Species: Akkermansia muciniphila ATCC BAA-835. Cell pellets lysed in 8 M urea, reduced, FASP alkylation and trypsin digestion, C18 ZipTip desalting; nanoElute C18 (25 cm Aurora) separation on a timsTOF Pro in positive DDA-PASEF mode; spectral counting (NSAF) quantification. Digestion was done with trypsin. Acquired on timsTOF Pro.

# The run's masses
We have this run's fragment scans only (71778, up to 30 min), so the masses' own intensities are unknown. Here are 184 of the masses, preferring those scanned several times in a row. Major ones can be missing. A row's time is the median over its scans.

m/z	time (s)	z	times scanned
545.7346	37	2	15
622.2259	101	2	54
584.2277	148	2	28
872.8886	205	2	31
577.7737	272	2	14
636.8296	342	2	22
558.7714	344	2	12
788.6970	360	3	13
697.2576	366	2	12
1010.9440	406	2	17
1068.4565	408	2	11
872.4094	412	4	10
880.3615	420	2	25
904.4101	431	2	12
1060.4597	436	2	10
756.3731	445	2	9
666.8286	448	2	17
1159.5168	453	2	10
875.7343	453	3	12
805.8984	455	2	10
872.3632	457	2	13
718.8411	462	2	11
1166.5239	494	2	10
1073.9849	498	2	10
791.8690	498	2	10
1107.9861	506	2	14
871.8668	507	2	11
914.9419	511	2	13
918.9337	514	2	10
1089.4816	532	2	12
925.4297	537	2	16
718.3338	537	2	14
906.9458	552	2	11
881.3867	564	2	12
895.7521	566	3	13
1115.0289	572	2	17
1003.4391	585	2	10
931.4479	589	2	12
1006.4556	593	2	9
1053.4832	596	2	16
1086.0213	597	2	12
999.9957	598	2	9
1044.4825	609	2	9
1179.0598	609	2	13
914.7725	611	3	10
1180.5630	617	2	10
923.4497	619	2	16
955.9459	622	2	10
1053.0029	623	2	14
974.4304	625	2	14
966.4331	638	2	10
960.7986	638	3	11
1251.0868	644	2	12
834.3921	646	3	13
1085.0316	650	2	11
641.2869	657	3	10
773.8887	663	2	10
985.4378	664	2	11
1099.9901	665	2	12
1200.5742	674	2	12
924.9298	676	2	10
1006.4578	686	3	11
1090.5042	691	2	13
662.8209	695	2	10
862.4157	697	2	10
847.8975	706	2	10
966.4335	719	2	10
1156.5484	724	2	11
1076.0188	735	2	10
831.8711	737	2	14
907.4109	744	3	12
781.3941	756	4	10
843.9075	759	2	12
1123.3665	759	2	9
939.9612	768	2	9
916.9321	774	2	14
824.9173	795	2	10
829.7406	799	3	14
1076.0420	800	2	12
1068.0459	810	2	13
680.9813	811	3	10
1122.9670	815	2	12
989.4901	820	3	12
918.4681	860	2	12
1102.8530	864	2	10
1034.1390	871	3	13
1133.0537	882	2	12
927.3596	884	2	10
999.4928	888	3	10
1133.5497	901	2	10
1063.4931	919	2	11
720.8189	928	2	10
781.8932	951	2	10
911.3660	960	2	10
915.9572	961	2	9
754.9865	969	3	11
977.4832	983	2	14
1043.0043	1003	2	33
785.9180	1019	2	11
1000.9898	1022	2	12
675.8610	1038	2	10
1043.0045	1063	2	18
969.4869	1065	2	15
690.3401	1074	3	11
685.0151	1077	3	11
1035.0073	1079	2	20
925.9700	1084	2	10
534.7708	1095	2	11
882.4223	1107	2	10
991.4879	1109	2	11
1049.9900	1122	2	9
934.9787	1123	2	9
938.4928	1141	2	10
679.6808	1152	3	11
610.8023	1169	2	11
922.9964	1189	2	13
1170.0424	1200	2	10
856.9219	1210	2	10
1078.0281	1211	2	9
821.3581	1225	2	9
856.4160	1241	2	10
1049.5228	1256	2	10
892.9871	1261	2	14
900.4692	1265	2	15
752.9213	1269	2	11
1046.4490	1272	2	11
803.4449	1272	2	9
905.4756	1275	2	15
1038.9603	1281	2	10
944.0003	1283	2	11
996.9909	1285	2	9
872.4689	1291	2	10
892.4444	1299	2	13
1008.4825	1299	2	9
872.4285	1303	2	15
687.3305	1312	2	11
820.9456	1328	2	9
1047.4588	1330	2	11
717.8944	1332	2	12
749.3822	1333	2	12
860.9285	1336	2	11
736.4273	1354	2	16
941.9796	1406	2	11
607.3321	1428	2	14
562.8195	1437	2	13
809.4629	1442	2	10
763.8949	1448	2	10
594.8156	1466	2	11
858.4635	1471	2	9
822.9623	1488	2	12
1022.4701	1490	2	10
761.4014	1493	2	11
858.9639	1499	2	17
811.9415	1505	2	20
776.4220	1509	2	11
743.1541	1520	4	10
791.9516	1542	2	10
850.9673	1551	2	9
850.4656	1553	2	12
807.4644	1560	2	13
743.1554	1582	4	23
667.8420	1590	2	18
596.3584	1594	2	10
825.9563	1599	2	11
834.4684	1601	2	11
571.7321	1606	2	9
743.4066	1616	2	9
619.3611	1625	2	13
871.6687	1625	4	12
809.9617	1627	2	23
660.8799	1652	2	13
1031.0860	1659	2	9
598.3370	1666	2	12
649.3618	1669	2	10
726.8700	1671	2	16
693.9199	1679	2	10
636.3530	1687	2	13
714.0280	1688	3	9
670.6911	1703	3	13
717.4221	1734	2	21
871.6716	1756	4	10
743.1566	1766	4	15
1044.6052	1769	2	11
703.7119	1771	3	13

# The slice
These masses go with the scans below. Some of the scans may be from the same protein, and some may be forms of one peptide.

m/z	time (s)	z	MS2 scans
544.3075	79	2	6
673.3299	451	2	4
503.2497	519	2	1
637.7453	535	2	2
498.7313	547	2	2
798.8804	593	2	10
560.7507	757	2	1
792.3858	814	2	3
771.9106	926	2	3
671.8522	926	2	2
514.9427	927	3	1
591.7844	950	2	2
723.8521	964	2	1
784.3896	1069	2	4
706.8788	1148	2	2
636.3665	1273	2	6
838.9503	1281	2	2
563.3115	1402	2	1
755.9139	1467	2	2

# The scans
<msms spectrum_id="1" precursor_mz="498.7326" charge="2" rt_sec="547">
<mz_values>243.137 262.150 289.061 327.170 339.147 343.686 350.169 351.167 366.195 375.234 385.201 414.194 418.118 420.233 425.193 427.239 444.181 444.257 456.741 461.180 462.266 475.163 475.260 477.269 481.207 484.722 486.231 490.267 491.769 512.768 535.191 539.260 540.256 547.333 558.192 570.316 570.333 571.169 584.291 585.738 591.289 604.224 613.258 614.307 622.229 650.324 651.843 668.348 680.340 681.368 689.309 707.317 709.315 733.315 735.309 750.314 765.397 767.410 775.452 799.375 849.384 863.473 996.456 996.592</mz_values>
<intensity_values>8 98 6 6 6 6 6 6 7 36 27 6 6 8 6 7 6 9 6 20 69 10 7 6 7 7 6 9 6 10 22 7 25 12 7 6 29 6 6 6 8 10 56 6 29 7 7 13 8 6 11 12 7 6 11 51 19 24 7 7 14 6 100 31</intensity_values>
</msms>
Putative peptide: FVHC[Trioxidation]SLSR
Estimated confidence: high
From: CTP synthase (pyrG, B2ULX0)
Explained peaks:
y2	262.150
HC[Trioxidation] internal	289.061
b3-H2O	366.195
y3	375.234
y7^2	425.193
y4-H2O	444.257
y4	462.266
b4	535.191
b5-H2O	604.224
y5	613.258
b5	622.229
a6	707.317
b6	735.309
y6	750.314
y7	849.384
prec	996.456

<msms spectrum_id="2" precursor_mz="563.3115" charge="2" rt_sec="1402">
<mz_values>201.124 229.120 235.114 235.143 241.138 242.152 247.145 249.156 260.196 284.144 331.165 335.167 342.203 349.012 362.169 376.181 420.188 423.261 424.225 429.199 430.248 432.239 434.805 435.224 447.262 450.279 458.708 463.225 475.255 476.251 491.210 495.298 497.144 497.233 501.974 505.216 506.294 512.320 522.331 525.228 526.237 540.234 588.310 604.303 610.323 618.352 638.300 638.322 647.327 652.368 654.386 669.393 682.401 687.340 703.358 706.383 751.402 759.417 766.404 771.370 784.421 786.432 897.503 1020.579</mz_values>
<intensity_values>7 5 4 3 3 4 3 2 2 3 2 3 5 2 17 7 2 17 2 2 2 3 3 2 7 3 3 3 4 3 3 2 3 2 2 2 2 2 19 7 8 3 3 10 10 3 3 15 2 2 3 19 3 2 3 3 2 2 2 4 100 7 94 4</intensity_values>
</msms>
Putative peptide: DIIDFVYIK
Estimated confidence: very high
From: YD repeat protein (Amuc_2152, B2UPT2)
Explained peaks:
a2	201.124
b2	229.120
FV internal	247.145
y2	260.196
b3	342.203
DFV internal	362.169
y3	423.261
IDFV internal	475.255
y4	522.331
b5	604.303
y5-NH3	652.368
y5	669.393
b6	703.358
y6-H2O	766.404
y6	784.421
y7	897.503

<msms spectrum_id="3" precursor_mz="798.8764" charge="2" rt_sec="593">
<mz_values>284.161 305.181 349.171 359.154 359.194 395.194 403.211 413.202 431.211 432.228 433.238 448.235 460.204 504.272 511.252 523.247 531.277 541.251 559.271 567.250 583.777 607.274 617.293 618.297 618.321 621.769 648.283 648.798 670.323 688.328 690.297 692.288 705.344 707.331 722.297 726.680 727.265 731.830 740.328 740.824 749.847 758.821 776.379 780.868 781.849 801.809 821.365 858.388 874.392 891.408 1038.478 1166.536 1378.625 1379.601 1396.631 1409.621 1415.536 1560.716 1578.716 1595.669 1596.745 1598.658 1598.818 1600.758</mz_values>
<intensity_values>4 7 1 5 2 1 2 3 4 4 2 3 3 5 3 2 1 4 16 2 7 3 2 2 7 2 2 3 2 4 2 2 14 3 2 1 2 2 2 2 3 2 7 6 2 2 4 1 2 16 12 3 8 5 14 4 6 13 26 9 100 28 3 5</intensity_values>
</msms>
Putative peptide: no confident match

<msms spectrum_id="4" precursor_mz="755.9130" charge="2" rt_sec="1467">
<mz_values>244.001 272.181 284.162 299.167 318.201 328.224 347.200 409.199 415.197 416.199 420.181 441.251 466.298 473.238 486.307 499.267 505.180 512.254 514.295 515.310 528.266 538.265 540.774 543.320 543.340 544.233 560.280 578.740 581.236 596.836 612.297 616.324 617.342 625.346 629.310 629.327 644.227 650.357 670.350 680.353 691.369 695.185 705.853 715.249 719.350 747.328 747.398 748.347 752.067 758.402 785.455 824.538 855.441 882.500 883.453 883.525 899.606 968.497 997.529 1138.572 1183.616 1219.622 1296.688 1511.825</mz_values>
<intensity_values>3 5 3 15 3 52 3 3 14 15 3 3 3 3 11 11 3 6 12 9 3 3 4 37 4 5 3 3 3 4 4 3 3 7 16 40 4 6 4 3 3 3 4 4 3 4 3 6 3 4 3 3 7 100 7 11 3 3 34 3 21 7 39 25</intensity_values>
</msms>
Putative peptide: TLLWDPLEPVATR
Estimated confidence: very high
From: YD repeat protein (Amuc_2152, B2UPT2)
Explained peaks:
b3	328.224
y3	347.200
LWD internal	415.197
a4	486.307
y9^2	499.267
b4	514.295
y5	543.320
b5	629.327
prec-NH3^2	747.398
y7	785.455
y8	882.500
b8	968.497
y9	997.529
y10	1183.616
y11	1296.688

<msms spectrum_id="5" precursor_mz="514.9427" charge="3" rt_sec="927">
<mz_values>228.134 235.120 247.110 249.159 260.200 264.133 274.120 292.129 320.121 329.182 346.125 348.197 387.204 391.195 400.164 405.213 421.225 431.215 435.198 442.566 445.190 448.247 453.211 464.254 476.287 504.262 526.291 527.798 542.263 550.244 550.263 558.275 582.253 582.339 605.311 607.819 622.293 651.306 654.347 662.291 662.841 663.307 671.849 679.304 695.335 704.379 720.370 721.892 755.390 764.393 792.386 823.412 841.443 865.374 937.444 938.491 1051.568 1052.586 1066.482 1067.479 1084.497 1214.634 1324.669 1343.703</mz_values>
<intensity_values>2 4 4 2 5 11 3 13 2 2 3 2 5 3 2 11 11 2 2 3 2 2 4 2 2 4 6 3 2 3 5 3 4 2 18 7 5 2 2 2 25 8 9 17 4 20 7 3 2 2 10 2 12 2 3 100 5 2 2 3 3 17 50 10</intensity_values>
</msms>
Putative peptide: TVQYIPHVTDEIK
Estimated confidence: very high
From: CTP synthase (pyrG, B2ULX0)
Explained peaks:
VQ internal	228.134
PH internal	235.120
y2	260.200
QY-CO internal	264.133
QY internal	292.129
b3	329.182
TDE internal	346.125
VQY internal	391.195
QYI internal	405.213
y7^2	421.225
VTDE internal	445.190
y4	504.262
y9^2	526.291
PHVTD internal	550.263
y5	605.311
y10^2	607.819
y11-H2O^2	662.841
y11^2	671.849
PHVTDE internal	679.304
y6	704.379
y7	841.443
b8	938.491
y9	1051.568
y10	1214.634
y11-H2O	1324.669

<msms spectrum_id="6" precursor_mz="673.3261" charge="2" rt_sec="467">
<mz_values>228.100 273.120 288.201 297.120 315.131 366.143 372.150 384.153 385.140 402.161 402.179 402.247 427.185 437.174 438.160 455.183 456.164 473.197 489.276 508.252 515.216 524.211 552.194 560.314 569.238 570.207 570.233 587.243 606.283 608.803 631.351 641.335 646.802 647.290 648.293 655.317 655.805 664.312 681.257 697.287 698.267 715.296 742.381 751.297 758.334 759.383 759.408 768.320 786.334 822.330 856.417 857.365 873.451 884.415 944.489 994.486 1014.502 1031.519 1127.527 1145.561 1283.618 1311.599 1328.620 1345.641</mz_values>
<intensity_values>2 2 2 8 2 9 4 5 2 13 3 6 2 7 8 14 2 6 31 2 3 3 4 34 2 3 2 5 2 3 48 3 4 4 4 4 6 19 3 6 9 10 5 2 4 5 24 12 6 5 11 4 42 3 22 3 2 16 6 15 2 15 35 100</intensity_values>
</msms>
Putative peptide: EANSANQAASNIR
Estimated confidence: very high
From: YD repeat protein (Amuc_2152, B2UPT2)
Explained peaks:
ANS internal	273.120
y2	288.201
b3-H2O	297.120
b3	315.131
b4-H2O	384.153
b4	402.161
y3	402.247
b5-H2O	455.183
b5	473.197
y4	489.276
y5	560.314
b6-NH3	570.207
b6	587.243
y12^2	608.803
y6	631.351
prec-H2O^2	664.312
b7-H2O	697.287
b7-NH3	698.267
b7	715.296
y7-NH3	742.381
y7	759.408
b8-H2O	768.320
b8	786.334
y8-NH3	856.417
b9	857.365
y8	873.451
y9	944.489
y10-NH3	1014.502
y10	1031.519
y11	1145.561
prec	1345.641

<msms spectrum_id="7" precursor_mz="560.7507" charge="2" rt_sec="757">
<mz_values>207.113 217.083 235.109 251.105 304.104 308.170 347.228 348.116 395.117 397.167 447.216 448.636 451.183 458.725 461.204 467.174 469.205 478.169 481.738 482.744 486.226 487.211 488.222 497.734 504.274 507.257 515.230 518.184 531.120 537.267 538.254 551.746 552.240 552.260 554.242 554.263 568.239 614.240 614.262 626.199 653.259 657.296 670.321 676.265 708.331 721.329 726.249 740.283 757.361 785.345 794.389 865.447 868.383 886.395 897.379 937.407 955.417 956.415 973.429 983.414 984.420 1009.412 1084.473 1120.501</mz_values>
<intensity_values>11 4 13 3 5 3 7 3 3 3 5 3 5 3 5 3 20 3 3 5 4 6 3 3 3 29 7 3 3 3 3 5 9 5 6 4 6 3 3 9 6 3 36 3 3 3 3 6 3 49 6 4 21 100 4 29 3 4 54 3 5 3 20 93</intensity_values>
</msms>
Putative peptide: FSTDYC[Carbamidomethyl]ISK
Estimated confidence: very high
From: YD repeat protein (Amuc_2152, B2UPT2)
Explained peaks:
a2	207.113
b2	235.109
y3	347.228
b4	451.183
STDY internal	467.174
y8^2	487.211
y4	507.257
prec-H2O^2	551.746
prec-NH3^2	552.240
b5	614.240
y5	670.321
y6	785.345
y7-H2O	868.383
y7	886.395
y8-H2O	955.417
y8-NH3	956.415
y8	973.429
prec	1120.501

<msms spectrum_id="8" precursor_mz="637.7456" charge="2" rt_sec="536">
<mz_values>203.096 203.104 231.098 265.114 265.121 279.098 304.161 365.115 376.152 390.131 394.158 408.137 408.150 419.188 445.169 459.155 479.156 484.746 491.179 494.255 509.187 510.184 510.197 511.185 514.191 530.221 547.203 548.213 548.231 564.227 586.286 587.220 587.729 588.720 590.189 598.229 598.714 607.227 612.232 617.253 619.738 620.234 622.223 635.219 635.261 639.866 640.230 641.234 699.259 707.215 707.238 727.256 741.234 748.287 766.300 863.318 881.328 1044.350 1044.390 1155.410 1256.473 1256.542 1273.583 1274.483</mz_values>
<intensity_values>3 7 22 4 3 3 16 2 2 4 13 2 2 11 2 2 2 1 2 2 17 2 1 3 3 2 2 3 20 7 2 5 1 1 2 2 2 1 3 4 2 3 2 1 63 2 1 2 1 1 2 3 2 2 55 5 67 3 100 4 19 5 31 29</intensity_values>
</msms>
Putative peptide: TEYDMSEDER
Estimated confidence: very high
From: CTP synthase (pyrG, B2ULX0)
Explained peaks:
a2	203.104
b2	231.098
YD internal	279.098
y2	304.161
b3-H2O	376.152
EYD-H2O internal	390.131
b3	394.158
EYD internal	408.137
y3	419.188
b4-H2O	491.179
b4	509.187
y8-NH3^2	514.191
y4-H2O	530.221
y4	548.231
y9^2	587.220
a5	612.232
y5-H2O	617.253
b5-H2O	622.223
y5	635.261
b5	640.230
a6	699.259
b6	727.256
y6-H2O	748.287
y6	766.300
y7-H2O	863.318
y7	881.328
y8	1044.390
y9-H2O	1155.410
prec	1274.483

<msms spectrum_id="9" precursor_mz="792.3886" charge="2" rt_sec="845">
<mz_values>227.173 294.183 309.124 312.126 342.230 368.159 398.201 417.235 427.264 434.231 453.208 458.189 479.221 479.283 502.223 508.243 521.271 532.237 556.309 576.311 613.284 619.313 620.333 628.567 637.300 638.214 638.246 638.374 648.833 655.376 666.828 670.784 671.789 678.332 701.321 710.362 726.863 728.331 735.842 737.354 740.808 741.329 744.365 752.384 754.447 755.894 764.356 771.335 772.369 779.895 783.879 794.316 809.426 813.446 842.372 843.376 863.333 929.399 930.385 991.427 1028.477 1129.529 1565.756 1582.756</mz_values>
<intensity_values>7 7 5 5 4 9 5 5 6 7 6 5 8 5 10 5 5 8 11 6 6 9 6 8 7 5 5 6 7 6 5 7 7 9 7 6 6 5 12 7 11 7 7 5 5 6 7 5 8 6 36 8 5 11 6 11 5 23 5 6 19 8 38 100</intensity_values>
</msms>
Putative peptide: ILNNTVSESM[Oxidation]NAFK
Estimated confidence: very high
From: YD repeat protein (Amuc_2152, B2UPT2)
Explained peaks:
b2	227.173
y2	294.183
b5	556.309
y11-H2O^2	613.284
b6	655.376
y12-NH3^2	670.784
y13^2	735.842
prec-NH3^2	783.879
y7	842.372
y8	929.399
y9	1028.477
y10	1129.529

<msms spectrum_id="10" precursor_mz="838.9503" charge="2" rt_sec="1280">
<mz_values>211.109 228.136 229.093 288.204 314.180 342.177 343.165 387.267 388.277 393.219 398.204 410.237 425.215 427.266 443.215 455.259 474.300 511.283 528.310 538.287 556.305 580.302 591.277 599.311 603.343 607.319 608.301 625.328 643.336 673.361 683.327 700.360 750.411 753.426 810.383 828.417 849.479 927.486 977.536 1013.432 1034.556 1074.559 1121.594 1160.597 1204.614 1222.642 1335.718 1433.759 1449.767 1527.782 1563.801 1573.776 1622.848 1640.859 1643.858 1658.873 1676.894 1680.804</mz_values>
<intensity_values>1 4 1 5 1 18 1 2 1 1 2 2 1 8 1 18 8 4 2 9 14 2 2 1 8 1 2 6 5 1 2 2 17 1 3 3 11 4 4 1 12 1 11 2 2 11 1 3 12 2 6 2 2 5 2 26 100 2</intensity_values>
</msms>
Putative peptide: LNNLTSGQVFESVLR
Estimated confidence: very high
From: CTP synthase (pyrG, B2ULX0)
Explained peaks:
b2-NH3	211.109
b2	228.136
NN internal	229.093
y2	288.204
a3	314.180
b3	342.177
y3	387.267
a4	427.266
b4	455.259
y4	474.300
a5	528.310
b5	556.305
y5	603.343
b6-H2O	625.328
b6	643.336
b7-NH3	683.327
b7	700.360
y6	750.411
b8	828.417
y7	849.479
b9	927.486
y8	977.536
y9	1034.556
b10	1074.559
y10	1121.594
y11-H2O	1204.614
y11	1222.642
y12	1335.718
y13	1449.767
y14	1563.801
prec	1676.894

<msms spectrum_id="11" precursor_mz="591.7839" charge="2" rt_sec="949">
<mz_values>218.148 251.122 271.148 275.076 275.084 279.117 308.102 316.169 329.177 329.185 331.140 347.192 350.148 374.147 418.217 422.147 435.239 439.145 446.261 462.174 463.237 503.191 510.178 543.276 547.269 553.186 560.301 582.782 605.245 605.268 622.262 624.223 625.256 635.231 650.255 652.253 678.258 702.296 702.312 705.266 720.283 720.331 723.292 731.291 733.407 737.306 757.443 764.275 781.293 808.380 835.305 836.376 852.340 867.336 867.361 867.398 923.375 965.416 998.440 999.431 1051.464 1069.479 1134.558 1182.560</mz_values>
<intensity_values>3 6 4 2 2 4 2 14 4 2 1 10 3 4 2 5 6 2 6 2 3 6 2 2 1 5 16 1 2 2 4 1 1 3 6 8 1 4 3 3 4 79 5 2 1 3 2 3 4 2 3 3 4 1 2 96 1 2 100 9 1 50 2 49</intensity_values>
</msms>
Putative peptide: IAMFC[Carbamidomethyl]NVEAK
Estimated confidence: very high
From: CTP synthase (pyrG, B2ULX0)
Explained peaks:
y2	218.148
MF-CO internal	251.122
MF internal	279.117
b3	316.169
y3-H2O	329.185
y3	347.192
C[Carbamidomethyl]NV internal	374.147
FC[Carbamidomethyl]N internal	422.147
a4	435.239
MFC[Carbamidomethyl] internal	439.145
y4	446.261
b4	463.237
C[Carbamidomethyl]NVE internal	503.191
y5-NH3	543.276
MFC[Carbamidomethyl]N internal	553.186
y5	560.301
prec-H2O^2	582.782
y6-H2O	702.312
b6-NH3	720.283
y6	720.331
b6	737.306
a7	808.380
b7	836.376
y7	867.398
b8	965.416
y8	998.440
y9-H2O	1051.464
y9	1069.479
prec	1182.560

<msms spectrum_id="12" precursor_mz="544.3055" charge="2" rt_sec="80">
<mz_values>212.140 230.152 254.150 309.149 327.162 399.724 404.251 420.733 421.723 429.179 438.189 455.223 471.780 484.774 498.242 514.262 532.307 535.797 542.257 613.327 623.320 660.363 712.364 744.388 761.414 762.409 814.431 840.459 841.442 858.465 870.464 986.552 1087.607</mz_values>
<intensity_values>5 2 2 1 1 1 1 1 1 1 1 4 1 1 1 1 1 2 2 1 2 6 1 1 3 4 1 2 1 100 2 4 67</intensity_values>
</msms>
Putative peptide: TKPTQQSVAK
Estimated confidence: very high
From: CTP synthase (pyrG, B2ULX0)
Explained peaks:
b2-H2O	212.140
b2	230.152
y4	404.251
y8-H2O^2	420.733
PTQQ internal	455.223
y9-H2O^2	484.774
y5	532.307
prec-NH3^2	535.797
PTQQS internal	542.257
y6	660.363
y7-NH3	744.388
y7	761.414
y8-H2O	840.459
y8-NH3	841.442
y8	858.465
b8	870.464
y9	986.552
prec	1087.607

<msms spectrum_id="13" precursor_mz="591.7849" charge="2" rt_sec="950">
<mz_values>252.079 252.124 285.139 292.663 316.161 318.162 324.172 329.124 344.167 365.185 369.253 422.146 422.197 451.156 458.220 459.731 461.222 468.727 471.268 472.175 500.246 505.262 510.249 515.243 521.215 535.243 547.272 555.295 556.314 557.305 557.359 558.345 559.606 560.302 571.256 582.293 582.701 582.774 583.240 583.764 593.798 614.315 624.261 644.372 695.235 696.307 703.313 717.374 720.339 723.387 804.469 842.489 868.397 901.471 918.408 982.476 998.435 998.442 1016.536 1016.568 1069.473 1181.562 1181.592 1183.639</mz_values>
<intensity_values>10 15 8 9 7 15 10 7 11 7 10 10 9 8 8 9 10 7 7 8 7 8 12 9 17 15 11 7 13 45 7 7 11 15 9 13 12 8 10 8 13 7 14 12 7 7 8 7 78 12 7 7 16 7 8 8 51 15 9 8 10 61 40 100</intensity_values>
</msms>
Same precursor as scan 11 and at about the same time. Shared peaks include that scan's y5, y6, y8 and y9.
Putative peptide: IAMFC[Carbamidomethyl]NVEAK
Estimated confidence: high
From: CTP synthase (pyrG, B2ULX0)
Explained peaks:
y9^2	535.243
y5	560.302
prec-H2O^2	582.774
y6-NH3	703.313
y6	720.339
y8	998.442
y9	1069.473

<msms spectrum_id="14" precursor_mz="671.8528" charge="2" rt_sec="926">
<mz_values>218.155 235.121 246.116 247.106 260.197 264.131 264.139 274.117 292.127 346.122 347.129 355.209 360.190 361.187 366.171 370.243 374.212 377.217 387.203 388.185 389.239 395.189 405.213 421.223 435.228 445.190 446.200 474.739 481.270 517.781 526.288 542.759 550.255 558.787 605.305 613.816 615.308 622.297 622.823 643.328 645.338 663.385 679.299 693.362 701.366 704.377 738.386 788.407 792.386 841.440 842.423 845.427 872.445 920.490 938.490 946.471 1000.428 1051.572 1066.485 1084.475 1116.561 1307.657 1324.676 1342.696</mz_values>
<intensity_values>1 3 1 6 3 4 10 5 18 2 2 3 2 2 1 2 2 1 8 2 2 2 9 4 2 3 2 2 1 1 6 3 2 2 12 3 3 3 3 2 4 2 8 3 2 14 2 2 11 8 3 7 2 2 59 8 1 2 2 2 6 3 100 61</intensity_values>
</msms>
Against scan 5, the neutral mass is about 200.12 Da lighter. Shared peaks include scan 5's y2, y5, y6, y7, y7^2, y9 and y9^2. Moved by the same mass: that scan's b8 to 738.386 (b6 here).
Putative peptide: QYIPHVTDEIK
Estimated confidence: very high
From: CTP synthase (pyrG, B2ULX0)
Explained peaks:
y2	260.197
a2	264.131
b2-H2O	274.117
b2	292.127
TDE internal	346.122
b6-NH3^2	361.187
a3	377.217
b3-H2O	387.203
b3-NH3	388.185
y3	389.239
b3	405.213
y7^2	421.223
VTDE internal	445.190
y9-NH3^2	517.781
y9^2	526.288
PHVTD internal	550.255
y5	605.305
b5-NH3	622.297
PHVTDE internal	679.299
y6	704.377
b6	738.386
y7	841.440
y8-H2O	920.490
y8	938.490
y9	1051.572
b9-NH3	1066.485
prec	1342.696

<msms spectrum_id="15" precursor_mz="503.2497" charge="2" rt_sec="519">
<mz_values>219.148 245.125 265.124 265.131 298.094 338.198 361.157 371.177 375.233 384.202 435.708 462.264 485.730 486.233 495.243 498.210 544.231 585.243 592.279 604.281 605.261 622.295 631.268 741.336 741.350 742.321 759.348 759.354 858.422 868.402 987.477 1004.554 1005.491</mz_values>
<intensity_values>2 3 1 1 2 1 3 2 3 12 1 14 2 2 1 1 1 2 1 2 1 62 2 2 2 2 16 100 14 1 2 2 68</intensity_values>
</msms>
Against scan 1, the neutral mass is about 9.03 Da heavier. Shared peaks include that scan's y3 and y4. Shifted by that mass: that scan's b4 to 544.231, b5 to 631.268, y5 to 622.295, y6 to 759.354, y7 to 858.422.
Putative peptide: FVHC[Carbamidomethyl]SLSR
Estimated confidence: very high
From: CTP synthase (pyrG, B2ULX0)
Explained peaks:
a2	219.148
y2-NH3	245.125
HC[Carbamidomethyl] internal	298.094
y6-H2O^2	371.177
y3	375.233
b3	384.202
y4	462.264
HC[Carbamidomethyl]SL internal	498.210
b4	544.231
y5-H2O	604.281
y5	622.295
b5	631.268
y6-H2O	741.350
y6-NH3	742.321
y6	759.354
y7	858.422
prec	1005.491

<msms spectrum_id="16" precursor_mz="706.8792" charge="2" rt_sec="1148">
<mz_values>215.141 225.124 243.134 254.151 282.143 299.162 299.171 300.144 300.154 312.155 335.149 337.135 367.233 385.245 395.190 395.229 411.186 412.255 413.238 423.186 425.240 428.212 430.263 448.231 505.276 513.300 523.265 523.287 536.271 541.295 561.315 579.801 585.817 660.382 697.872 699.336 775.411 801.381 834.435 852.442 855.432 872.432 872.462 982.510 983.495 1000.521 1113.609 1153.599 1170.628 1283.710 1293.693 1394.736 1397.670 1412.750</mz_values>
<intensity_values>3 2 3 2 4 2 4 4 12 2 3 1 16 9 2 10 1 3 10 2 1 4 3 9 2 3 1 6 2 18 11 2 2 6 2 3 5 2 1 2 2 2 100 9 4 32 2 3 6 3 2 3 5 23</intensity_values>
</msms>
Putative peptide: EIGIQPDVIIC[Carbamidomethyl]R
Estimated confidence: very high
From: CTP synthase (pyrG, B2ULX0)
Explained peaks:
a2	215.141
b2-H2O	225.124
b2	243.134
b3-H2O	282.143
GIQ internal	299.171
b3	300.154
PDV internal	312.155
y2	335.149
a4	385.245
b4-H2O	395.229
IGIQ internal	412.255
b4	413.238
PDVI internal	425.240
y3	448.231
a5	513.300
b5-H2O	523.287
b5	541.295
y4	561.315
y10^2	585.817
y5	660.382
prec-H2O^2	697.872
y6	775.411
b8-H2O	834.435
b8	852.442
y7-NH3	855.432
y7	872.462
y8-H2O	982.510
y8-NH3	983.495
y8	1000.521
y9	1113.609
y10-NH3	1153.599
y10	1170.628
y11	1283.710
prec	1412.750

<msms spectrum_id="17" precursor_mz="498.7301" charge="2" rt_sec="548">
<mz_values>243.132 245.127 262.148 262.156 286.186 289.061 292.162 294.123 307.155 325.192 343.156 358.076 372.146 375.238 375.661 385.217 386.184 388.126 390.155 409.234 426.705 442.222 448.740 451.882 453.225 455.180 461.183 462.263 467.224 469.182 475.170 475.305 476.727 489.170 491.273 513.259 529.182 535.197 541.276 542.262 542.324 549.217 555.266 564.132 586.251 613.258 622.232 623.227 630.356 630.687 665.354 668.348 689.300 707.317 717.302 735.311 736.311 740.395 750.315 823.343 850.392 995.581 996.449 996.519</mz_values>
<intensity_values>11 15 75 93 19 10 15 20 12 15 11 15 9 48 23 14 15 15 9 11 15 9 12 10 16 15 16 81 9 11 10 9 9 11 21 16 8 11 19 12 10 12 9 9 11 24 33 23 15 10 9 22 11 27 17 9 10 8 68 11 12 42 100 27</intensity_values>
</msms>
The same precursor as scan 1 and at about the same time. The peaks in common include scan 1's b4, b5, b6, y2, y3, y4, y5 and y6.
Putative peptide: FVHC[Trioxidation]SLSR
Estimated confidence: high
From: CTP synthase (pyrG, B2ULX0)
Explained peaks:
y2-NH3	245.127
y2	262.148
y3	375.238
y6^2	375.661
VHC[Trioxidation] internal	388.126
y4	462.263
b4	535.197
y5	613.258
b5	622.232
a6	707.317
b6-H2O	717.302
b6	735.311
y6	750.315
prec	996.449

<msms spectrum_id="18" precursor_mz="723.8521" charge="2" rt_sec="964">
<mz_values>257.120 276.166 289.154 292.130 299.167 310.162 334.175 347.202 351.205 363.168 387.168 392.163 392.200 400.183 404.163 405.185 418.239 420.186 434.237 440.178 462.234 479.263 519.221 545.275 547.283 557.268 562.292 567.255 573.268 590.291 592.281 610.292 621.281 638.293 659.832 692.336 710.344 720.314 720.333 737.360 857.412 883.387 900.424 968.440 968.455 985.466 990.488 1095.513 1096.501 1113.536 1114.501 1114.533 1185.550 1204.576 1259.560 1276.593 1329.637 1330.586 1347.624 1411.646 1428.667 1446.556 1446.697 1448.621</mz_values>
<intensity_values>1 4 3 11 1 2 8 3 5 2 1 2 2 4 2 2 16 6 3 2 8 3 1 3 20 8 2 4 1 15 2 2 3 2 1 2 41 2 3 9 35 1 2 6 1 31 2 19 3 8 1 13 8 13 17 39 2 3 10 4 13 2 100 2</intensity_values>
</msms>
Putative peptide: VAYQQFYEAATR
Estimated confidence: very high
From: YD repeat protein (Amuc_2152, B2UPT2)
Explained peaks:
y2	276.166
YQ internal	292.130
b3	334.175
y3	347.202
AYQ internal	363.168
y4	418.239
YQQ internal	420.186
a4	434.237
FYE internal	440.178
b4	462.234
y5	547.283
y9^2	557.268
YQQF internal	567.255
b5-NH3	573.268
b5	590.291
y6-H2O	692.336
y6	710.344
b6-NH3	720.333
b6	737.360
y7	857.412
b7-NH3	883.387
b7	900.424
y8-NH3	968.440
y8	985.466
y9-H2O	1095.513
y9-NH3	1096.501
y9	1113.536
y10-NH3	1259.560
y10	1276.593
y11	1347.624
prec	1446.697

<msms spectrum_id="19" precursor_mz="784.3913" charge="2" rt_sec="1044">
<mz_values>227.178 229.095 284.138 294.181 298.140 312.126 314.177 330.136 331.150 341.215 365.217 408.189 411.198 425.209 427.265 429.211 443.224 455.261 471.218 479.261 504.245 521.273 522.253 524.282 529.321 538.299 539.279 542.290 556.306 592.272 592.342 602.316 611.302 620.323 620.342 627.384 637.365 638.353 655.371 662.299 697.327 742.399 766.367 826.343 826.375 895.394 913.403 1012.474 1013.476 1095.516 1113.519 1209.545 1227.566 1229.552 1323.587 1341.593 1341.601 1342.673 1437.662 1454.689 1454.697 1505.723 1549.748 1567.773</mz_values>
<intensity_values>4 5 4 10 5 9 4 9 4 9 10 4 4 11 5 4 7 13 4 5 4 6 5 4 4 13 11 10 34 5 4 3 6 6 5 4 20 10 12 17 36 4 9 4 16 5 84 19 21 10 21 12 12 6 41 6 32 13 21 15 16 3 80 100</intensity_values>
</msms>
Relative to scan 9, this peptide measures about 15.99 Da lighter. Shared peaks include that scan's b2, b5, b6 and y2. Moved by the same mass: scan 9's y7 to 826.375, y8 to 913.403, y9 to 1012.474, y10 to 1113.519.
Putative peptide: ILNNTVSESMNAFK
Estimated confidence: very high
From: YD repeat protein (Amuc_2152, B2UPT2)
Explained peaks:
b2	227.178
y2	294.181
b3	341.215
y3	365.217
a4	427.265
NNTV internal	429.211
LNNT internal	443.224
b4	455.261
y4	479.261
b5-H2O	538.299
b5-NH3	539.279
b5	556.306
a6	627.384
b6-H2O	637.365
b6-NH3	638.353
b6	655.371
y12-H2O^2	662.299
y6	697.327
b7	742.399
y7	826.375
y8-H2O	895.394
y8	913.403
y9	1012.474
y9 isotope	1013.476
y10-H2O	1095.516
y10	1113.519
y11-H2O	1209.545
y11	1227.566
y12-H2O	1323.587
y12	1341.601
y13-NH3	1437.662
y13	1454.697
prec	1567.773

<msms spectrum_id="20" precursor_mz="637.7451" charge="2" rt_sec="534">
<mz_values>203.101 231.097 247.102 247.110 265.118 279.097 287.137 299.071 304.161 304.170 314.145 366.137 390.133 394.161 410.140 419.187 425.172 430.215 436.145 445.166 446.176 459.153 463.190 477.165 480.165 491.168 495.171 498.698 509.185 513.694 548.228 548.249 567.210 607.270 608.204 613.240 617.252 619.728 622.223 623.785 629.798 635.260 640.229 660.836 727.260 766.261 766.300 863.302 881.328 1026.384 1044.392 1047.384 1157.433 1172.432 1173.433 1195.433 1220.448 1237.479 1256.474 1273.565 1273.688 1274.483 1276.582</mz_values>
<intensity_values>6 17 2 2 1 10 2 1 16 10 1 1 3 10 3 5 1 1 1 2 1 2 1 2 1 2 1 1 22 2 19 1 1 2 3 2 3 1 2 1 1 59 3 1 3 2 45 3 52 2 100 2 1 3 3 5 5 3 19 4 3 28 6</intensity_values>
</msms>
Same precursor as scan 8 and at about the same time. Shared peaks include that scan's b6, y2, y3, y4, y5, y6, y7 and y8.
Putative peptide: TEYDMSEDER
Estimated confidence: very high
From: CTP synthase (pyrG, B2ULX0)
Explained peaks:
a2	203.101
b2	231.097
YD internal	279.097
y2-NH3	287.137
y2	304.161
b3	394.161
YDM internal	410.140
y3	419.187
b4	509.185
y8-H2O^2	513.694
y4	548.228
y5-H2O	617.252
b5-H2O	622.223
y5	635.260
b5	640.229
b6	727.260
y6	766.300
y7	881.328
y8-H2O	1026.384
y8	1044.392
y9	1173.433
prec	1274.483

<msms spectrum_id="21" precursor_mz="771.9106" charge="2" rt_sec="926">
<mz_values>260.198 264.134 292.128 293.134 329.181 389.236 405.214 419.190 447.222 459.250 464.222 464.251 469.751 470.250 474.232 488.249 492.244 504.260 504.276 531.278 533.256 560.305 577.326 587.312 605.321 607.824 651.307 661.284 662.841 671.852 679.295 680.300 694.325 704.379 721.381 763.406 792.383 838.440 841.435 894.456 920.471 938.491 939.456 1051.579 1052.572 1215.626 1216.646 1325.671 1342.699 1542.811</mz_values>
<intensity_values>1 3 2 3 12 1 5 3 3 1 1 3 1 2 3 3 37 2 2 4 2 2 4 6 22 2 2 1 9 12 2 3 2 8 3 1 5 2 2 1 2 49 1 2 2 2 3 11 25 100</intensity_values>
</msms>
Same neutral mass as scan 5, in a different charge state and at about the same time. The peaks in common include that scan's b8, y2, y4, y6, y7, y9, y10^2 and y11^2.
Putative peptide: TVQYIPHVTDEIK
Estimated confidence: very high
From: CTP synthase (pyrG, B2ULX0)
Explained peaks:
y2	260.198
QY-CO internal	264.134
QY internal	292.128
b3	329.181
y3	389.236
QYI internal	405.214
a4	464.251
b8^2	469.751
b4-H2O	474.232
b4	492.244
y4	504.260
VQYI internal	504.276
b5-H2O	587.312
b5	605.321
y10^2	607.824
y11-H2O^2	662.841
y11^2	671.852
y6	704.379
y12^2	721.381
prec-NH3^2	763.406
y7	841.435
y8-H2O	920.471
b8	938.491
y9	1051.579
y11-NH3	1325.671
y11	1342.699
prec	1542.811

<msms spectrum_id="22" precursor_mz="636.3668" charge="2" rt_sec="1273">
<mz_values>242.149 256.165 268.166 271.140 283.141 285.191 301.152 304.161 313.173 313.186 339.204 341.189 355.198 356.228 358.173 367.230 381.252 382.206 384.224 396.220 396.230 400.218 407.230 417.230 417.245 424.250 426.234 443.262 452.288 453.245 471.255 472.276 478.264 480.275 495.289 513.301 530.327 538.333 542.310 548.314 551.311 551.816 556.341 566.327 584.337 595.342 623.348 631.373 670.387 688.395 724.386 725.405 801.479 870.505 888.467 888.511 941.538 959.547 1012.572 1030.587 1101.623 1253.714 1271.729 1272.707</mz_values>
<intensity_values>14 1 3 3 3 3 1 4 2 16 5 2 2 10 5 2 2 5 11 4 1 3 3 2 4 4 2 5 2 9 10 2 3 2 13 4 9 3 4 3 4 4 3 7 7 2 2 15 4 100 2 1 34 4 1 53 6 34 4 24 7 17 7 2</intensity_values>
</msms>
Putative peptide: GLAAASIGTLLER
Estimated confidence: very high
From: CTP synthase (pyrG, B2ULX0)
Explained peaks:
b3	242.149
LAA internal	256.165
a4	285.191
y2	304.161
b4	313.186
a5	356.228
b5	384.224
y3-NH3	400.218
y3	417.245
a6	443.262
b6-H2O	453.245
b6	471.255
y9^2	480.275
y4-NH3	513.301
y4	530.327
y11-H2O^2	542.310
y11^2	551.311
y11^2 isotope	551.816
a7	556.341
b7-H2O	566.327
b7	584.337
b8-H2O	623.348
y5	631.373
y6-H2O	670.387
y6	688.395
b9-H2O	724.386
y7	801.479
y8-H2O	870.505
y8	888.511
y9-H2O	941.538
y9	959.547
y10-H2O	1012.572
y10	1030.587
y11	1101.623
prec	1271.729

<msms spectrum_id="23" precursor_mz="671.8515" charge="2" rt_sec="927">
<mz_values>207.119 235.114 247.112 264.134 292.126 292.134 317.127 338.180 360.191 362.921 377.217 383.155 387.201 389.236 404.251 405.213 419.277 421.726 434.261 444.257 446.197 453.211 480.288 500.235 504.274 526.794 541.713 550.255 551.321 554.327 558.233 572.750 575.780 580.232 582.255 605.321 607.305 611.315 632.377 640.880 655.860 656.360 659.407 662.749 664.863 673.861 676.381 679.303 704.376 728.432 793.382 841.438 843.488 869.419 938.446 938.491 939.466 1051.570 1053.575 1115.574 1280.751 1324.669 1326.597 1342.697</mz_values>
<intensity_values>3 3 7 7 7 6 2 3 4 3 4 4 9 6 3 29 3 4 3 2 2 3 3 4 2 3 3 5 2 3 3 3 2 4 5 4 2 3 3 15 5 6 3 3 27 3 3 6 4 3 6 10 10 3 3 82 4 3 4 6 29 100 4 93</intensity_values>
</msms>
Same precursor as scan 14 and at about the same time. Shared peaks include scan 14's b2, b3, y3, y6, y7, y8 and y9.
Putative peptide: QYIPHVTDEIK
Estimated confidence: very high
From: CTP synthase (pyrG, B2ULX0)
Explained peaks:
a2	264.134
b2	292.126
HVT internal	338.180
a3	377.217
b3-H2O	387.201
y3	389.236
b3	405.213
HVTD internal	453.211
y4	504.274
y5	605.321
PHVTDE internal	679.303
y6	704.376
y7	841.438
y8	938.491
y9	1051.570
prec	1342.697

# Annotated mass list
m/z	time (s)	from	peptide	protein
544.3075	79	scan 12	TKPTQQSVAK	pyrG
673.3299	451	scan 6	EANSANQAASNIR	YD repeat protein (B2UPT2)
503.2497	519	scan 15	FVHC[Carbamidomethyl]SLSR	pyrG
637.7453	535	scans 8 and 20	TEYDMSEDER	pyrG
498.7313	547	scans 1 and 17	FVHC[Trioxidation]SLSR	pyrG
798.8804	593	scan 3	unassigned	-
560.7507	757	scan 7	FSTDYC[Carbamidomethyl]ISK	YD repeat protein (B2UPT2)
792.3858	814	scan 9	ILNNTVSESM[Oxidation]NAFK	YD repeat protein (B2UPT2)
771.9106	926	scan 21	TVQYIPHVTDEIK	pyrG
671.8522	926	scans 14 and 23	QYIPHVTDEIK	pyrG
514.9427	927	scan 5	TVQYIPHVTDEIK	pyrG
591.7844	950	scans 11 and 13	IAMFC[Carbamidomethyl]NVEAK	pyrG
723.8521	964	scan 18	VAYQQFYEAATR	YD repeat protein (B2UPT2)
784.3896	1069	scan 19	ILNNTVSESMNAFK	YD repeat protein (B2UPT2)
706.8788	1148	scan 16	EIGIQPDVIIC[Carbamidomethyl]R	pyrG
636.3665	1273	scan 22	GLAAASIGTLLER	pyrG
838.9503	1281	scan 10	LNNLTSGQVFESVLR	pyrG
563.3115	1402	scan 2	DIIDFVYIK	YD repeat protein (B2UPT2)
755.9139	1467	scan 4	TLLWDPLEPVATR	YD repeat protein (B2UPT2)

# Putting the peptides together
- Scans 1, 5, 8, 10, 11, 12, 13, 14, 15, 16, 17, 20, 21, 22 and 23: 9 peptides of CTP synthase (pyrG, B2ULX0). These scans cover residues 17-29, 77-99, 110-122, 188-197, 200-221 and 224-233 of its 535 residues.
- Scans 2, 4, 6, 7, 9, 18 and 19: 6 peptides of YD repeat protein (Amuc_2152, B2UPT2). These scans cover residues 1615-1627, 1776-1802, 1833-1841, 1846-1857 and 1895-1903 of its 1912 residues.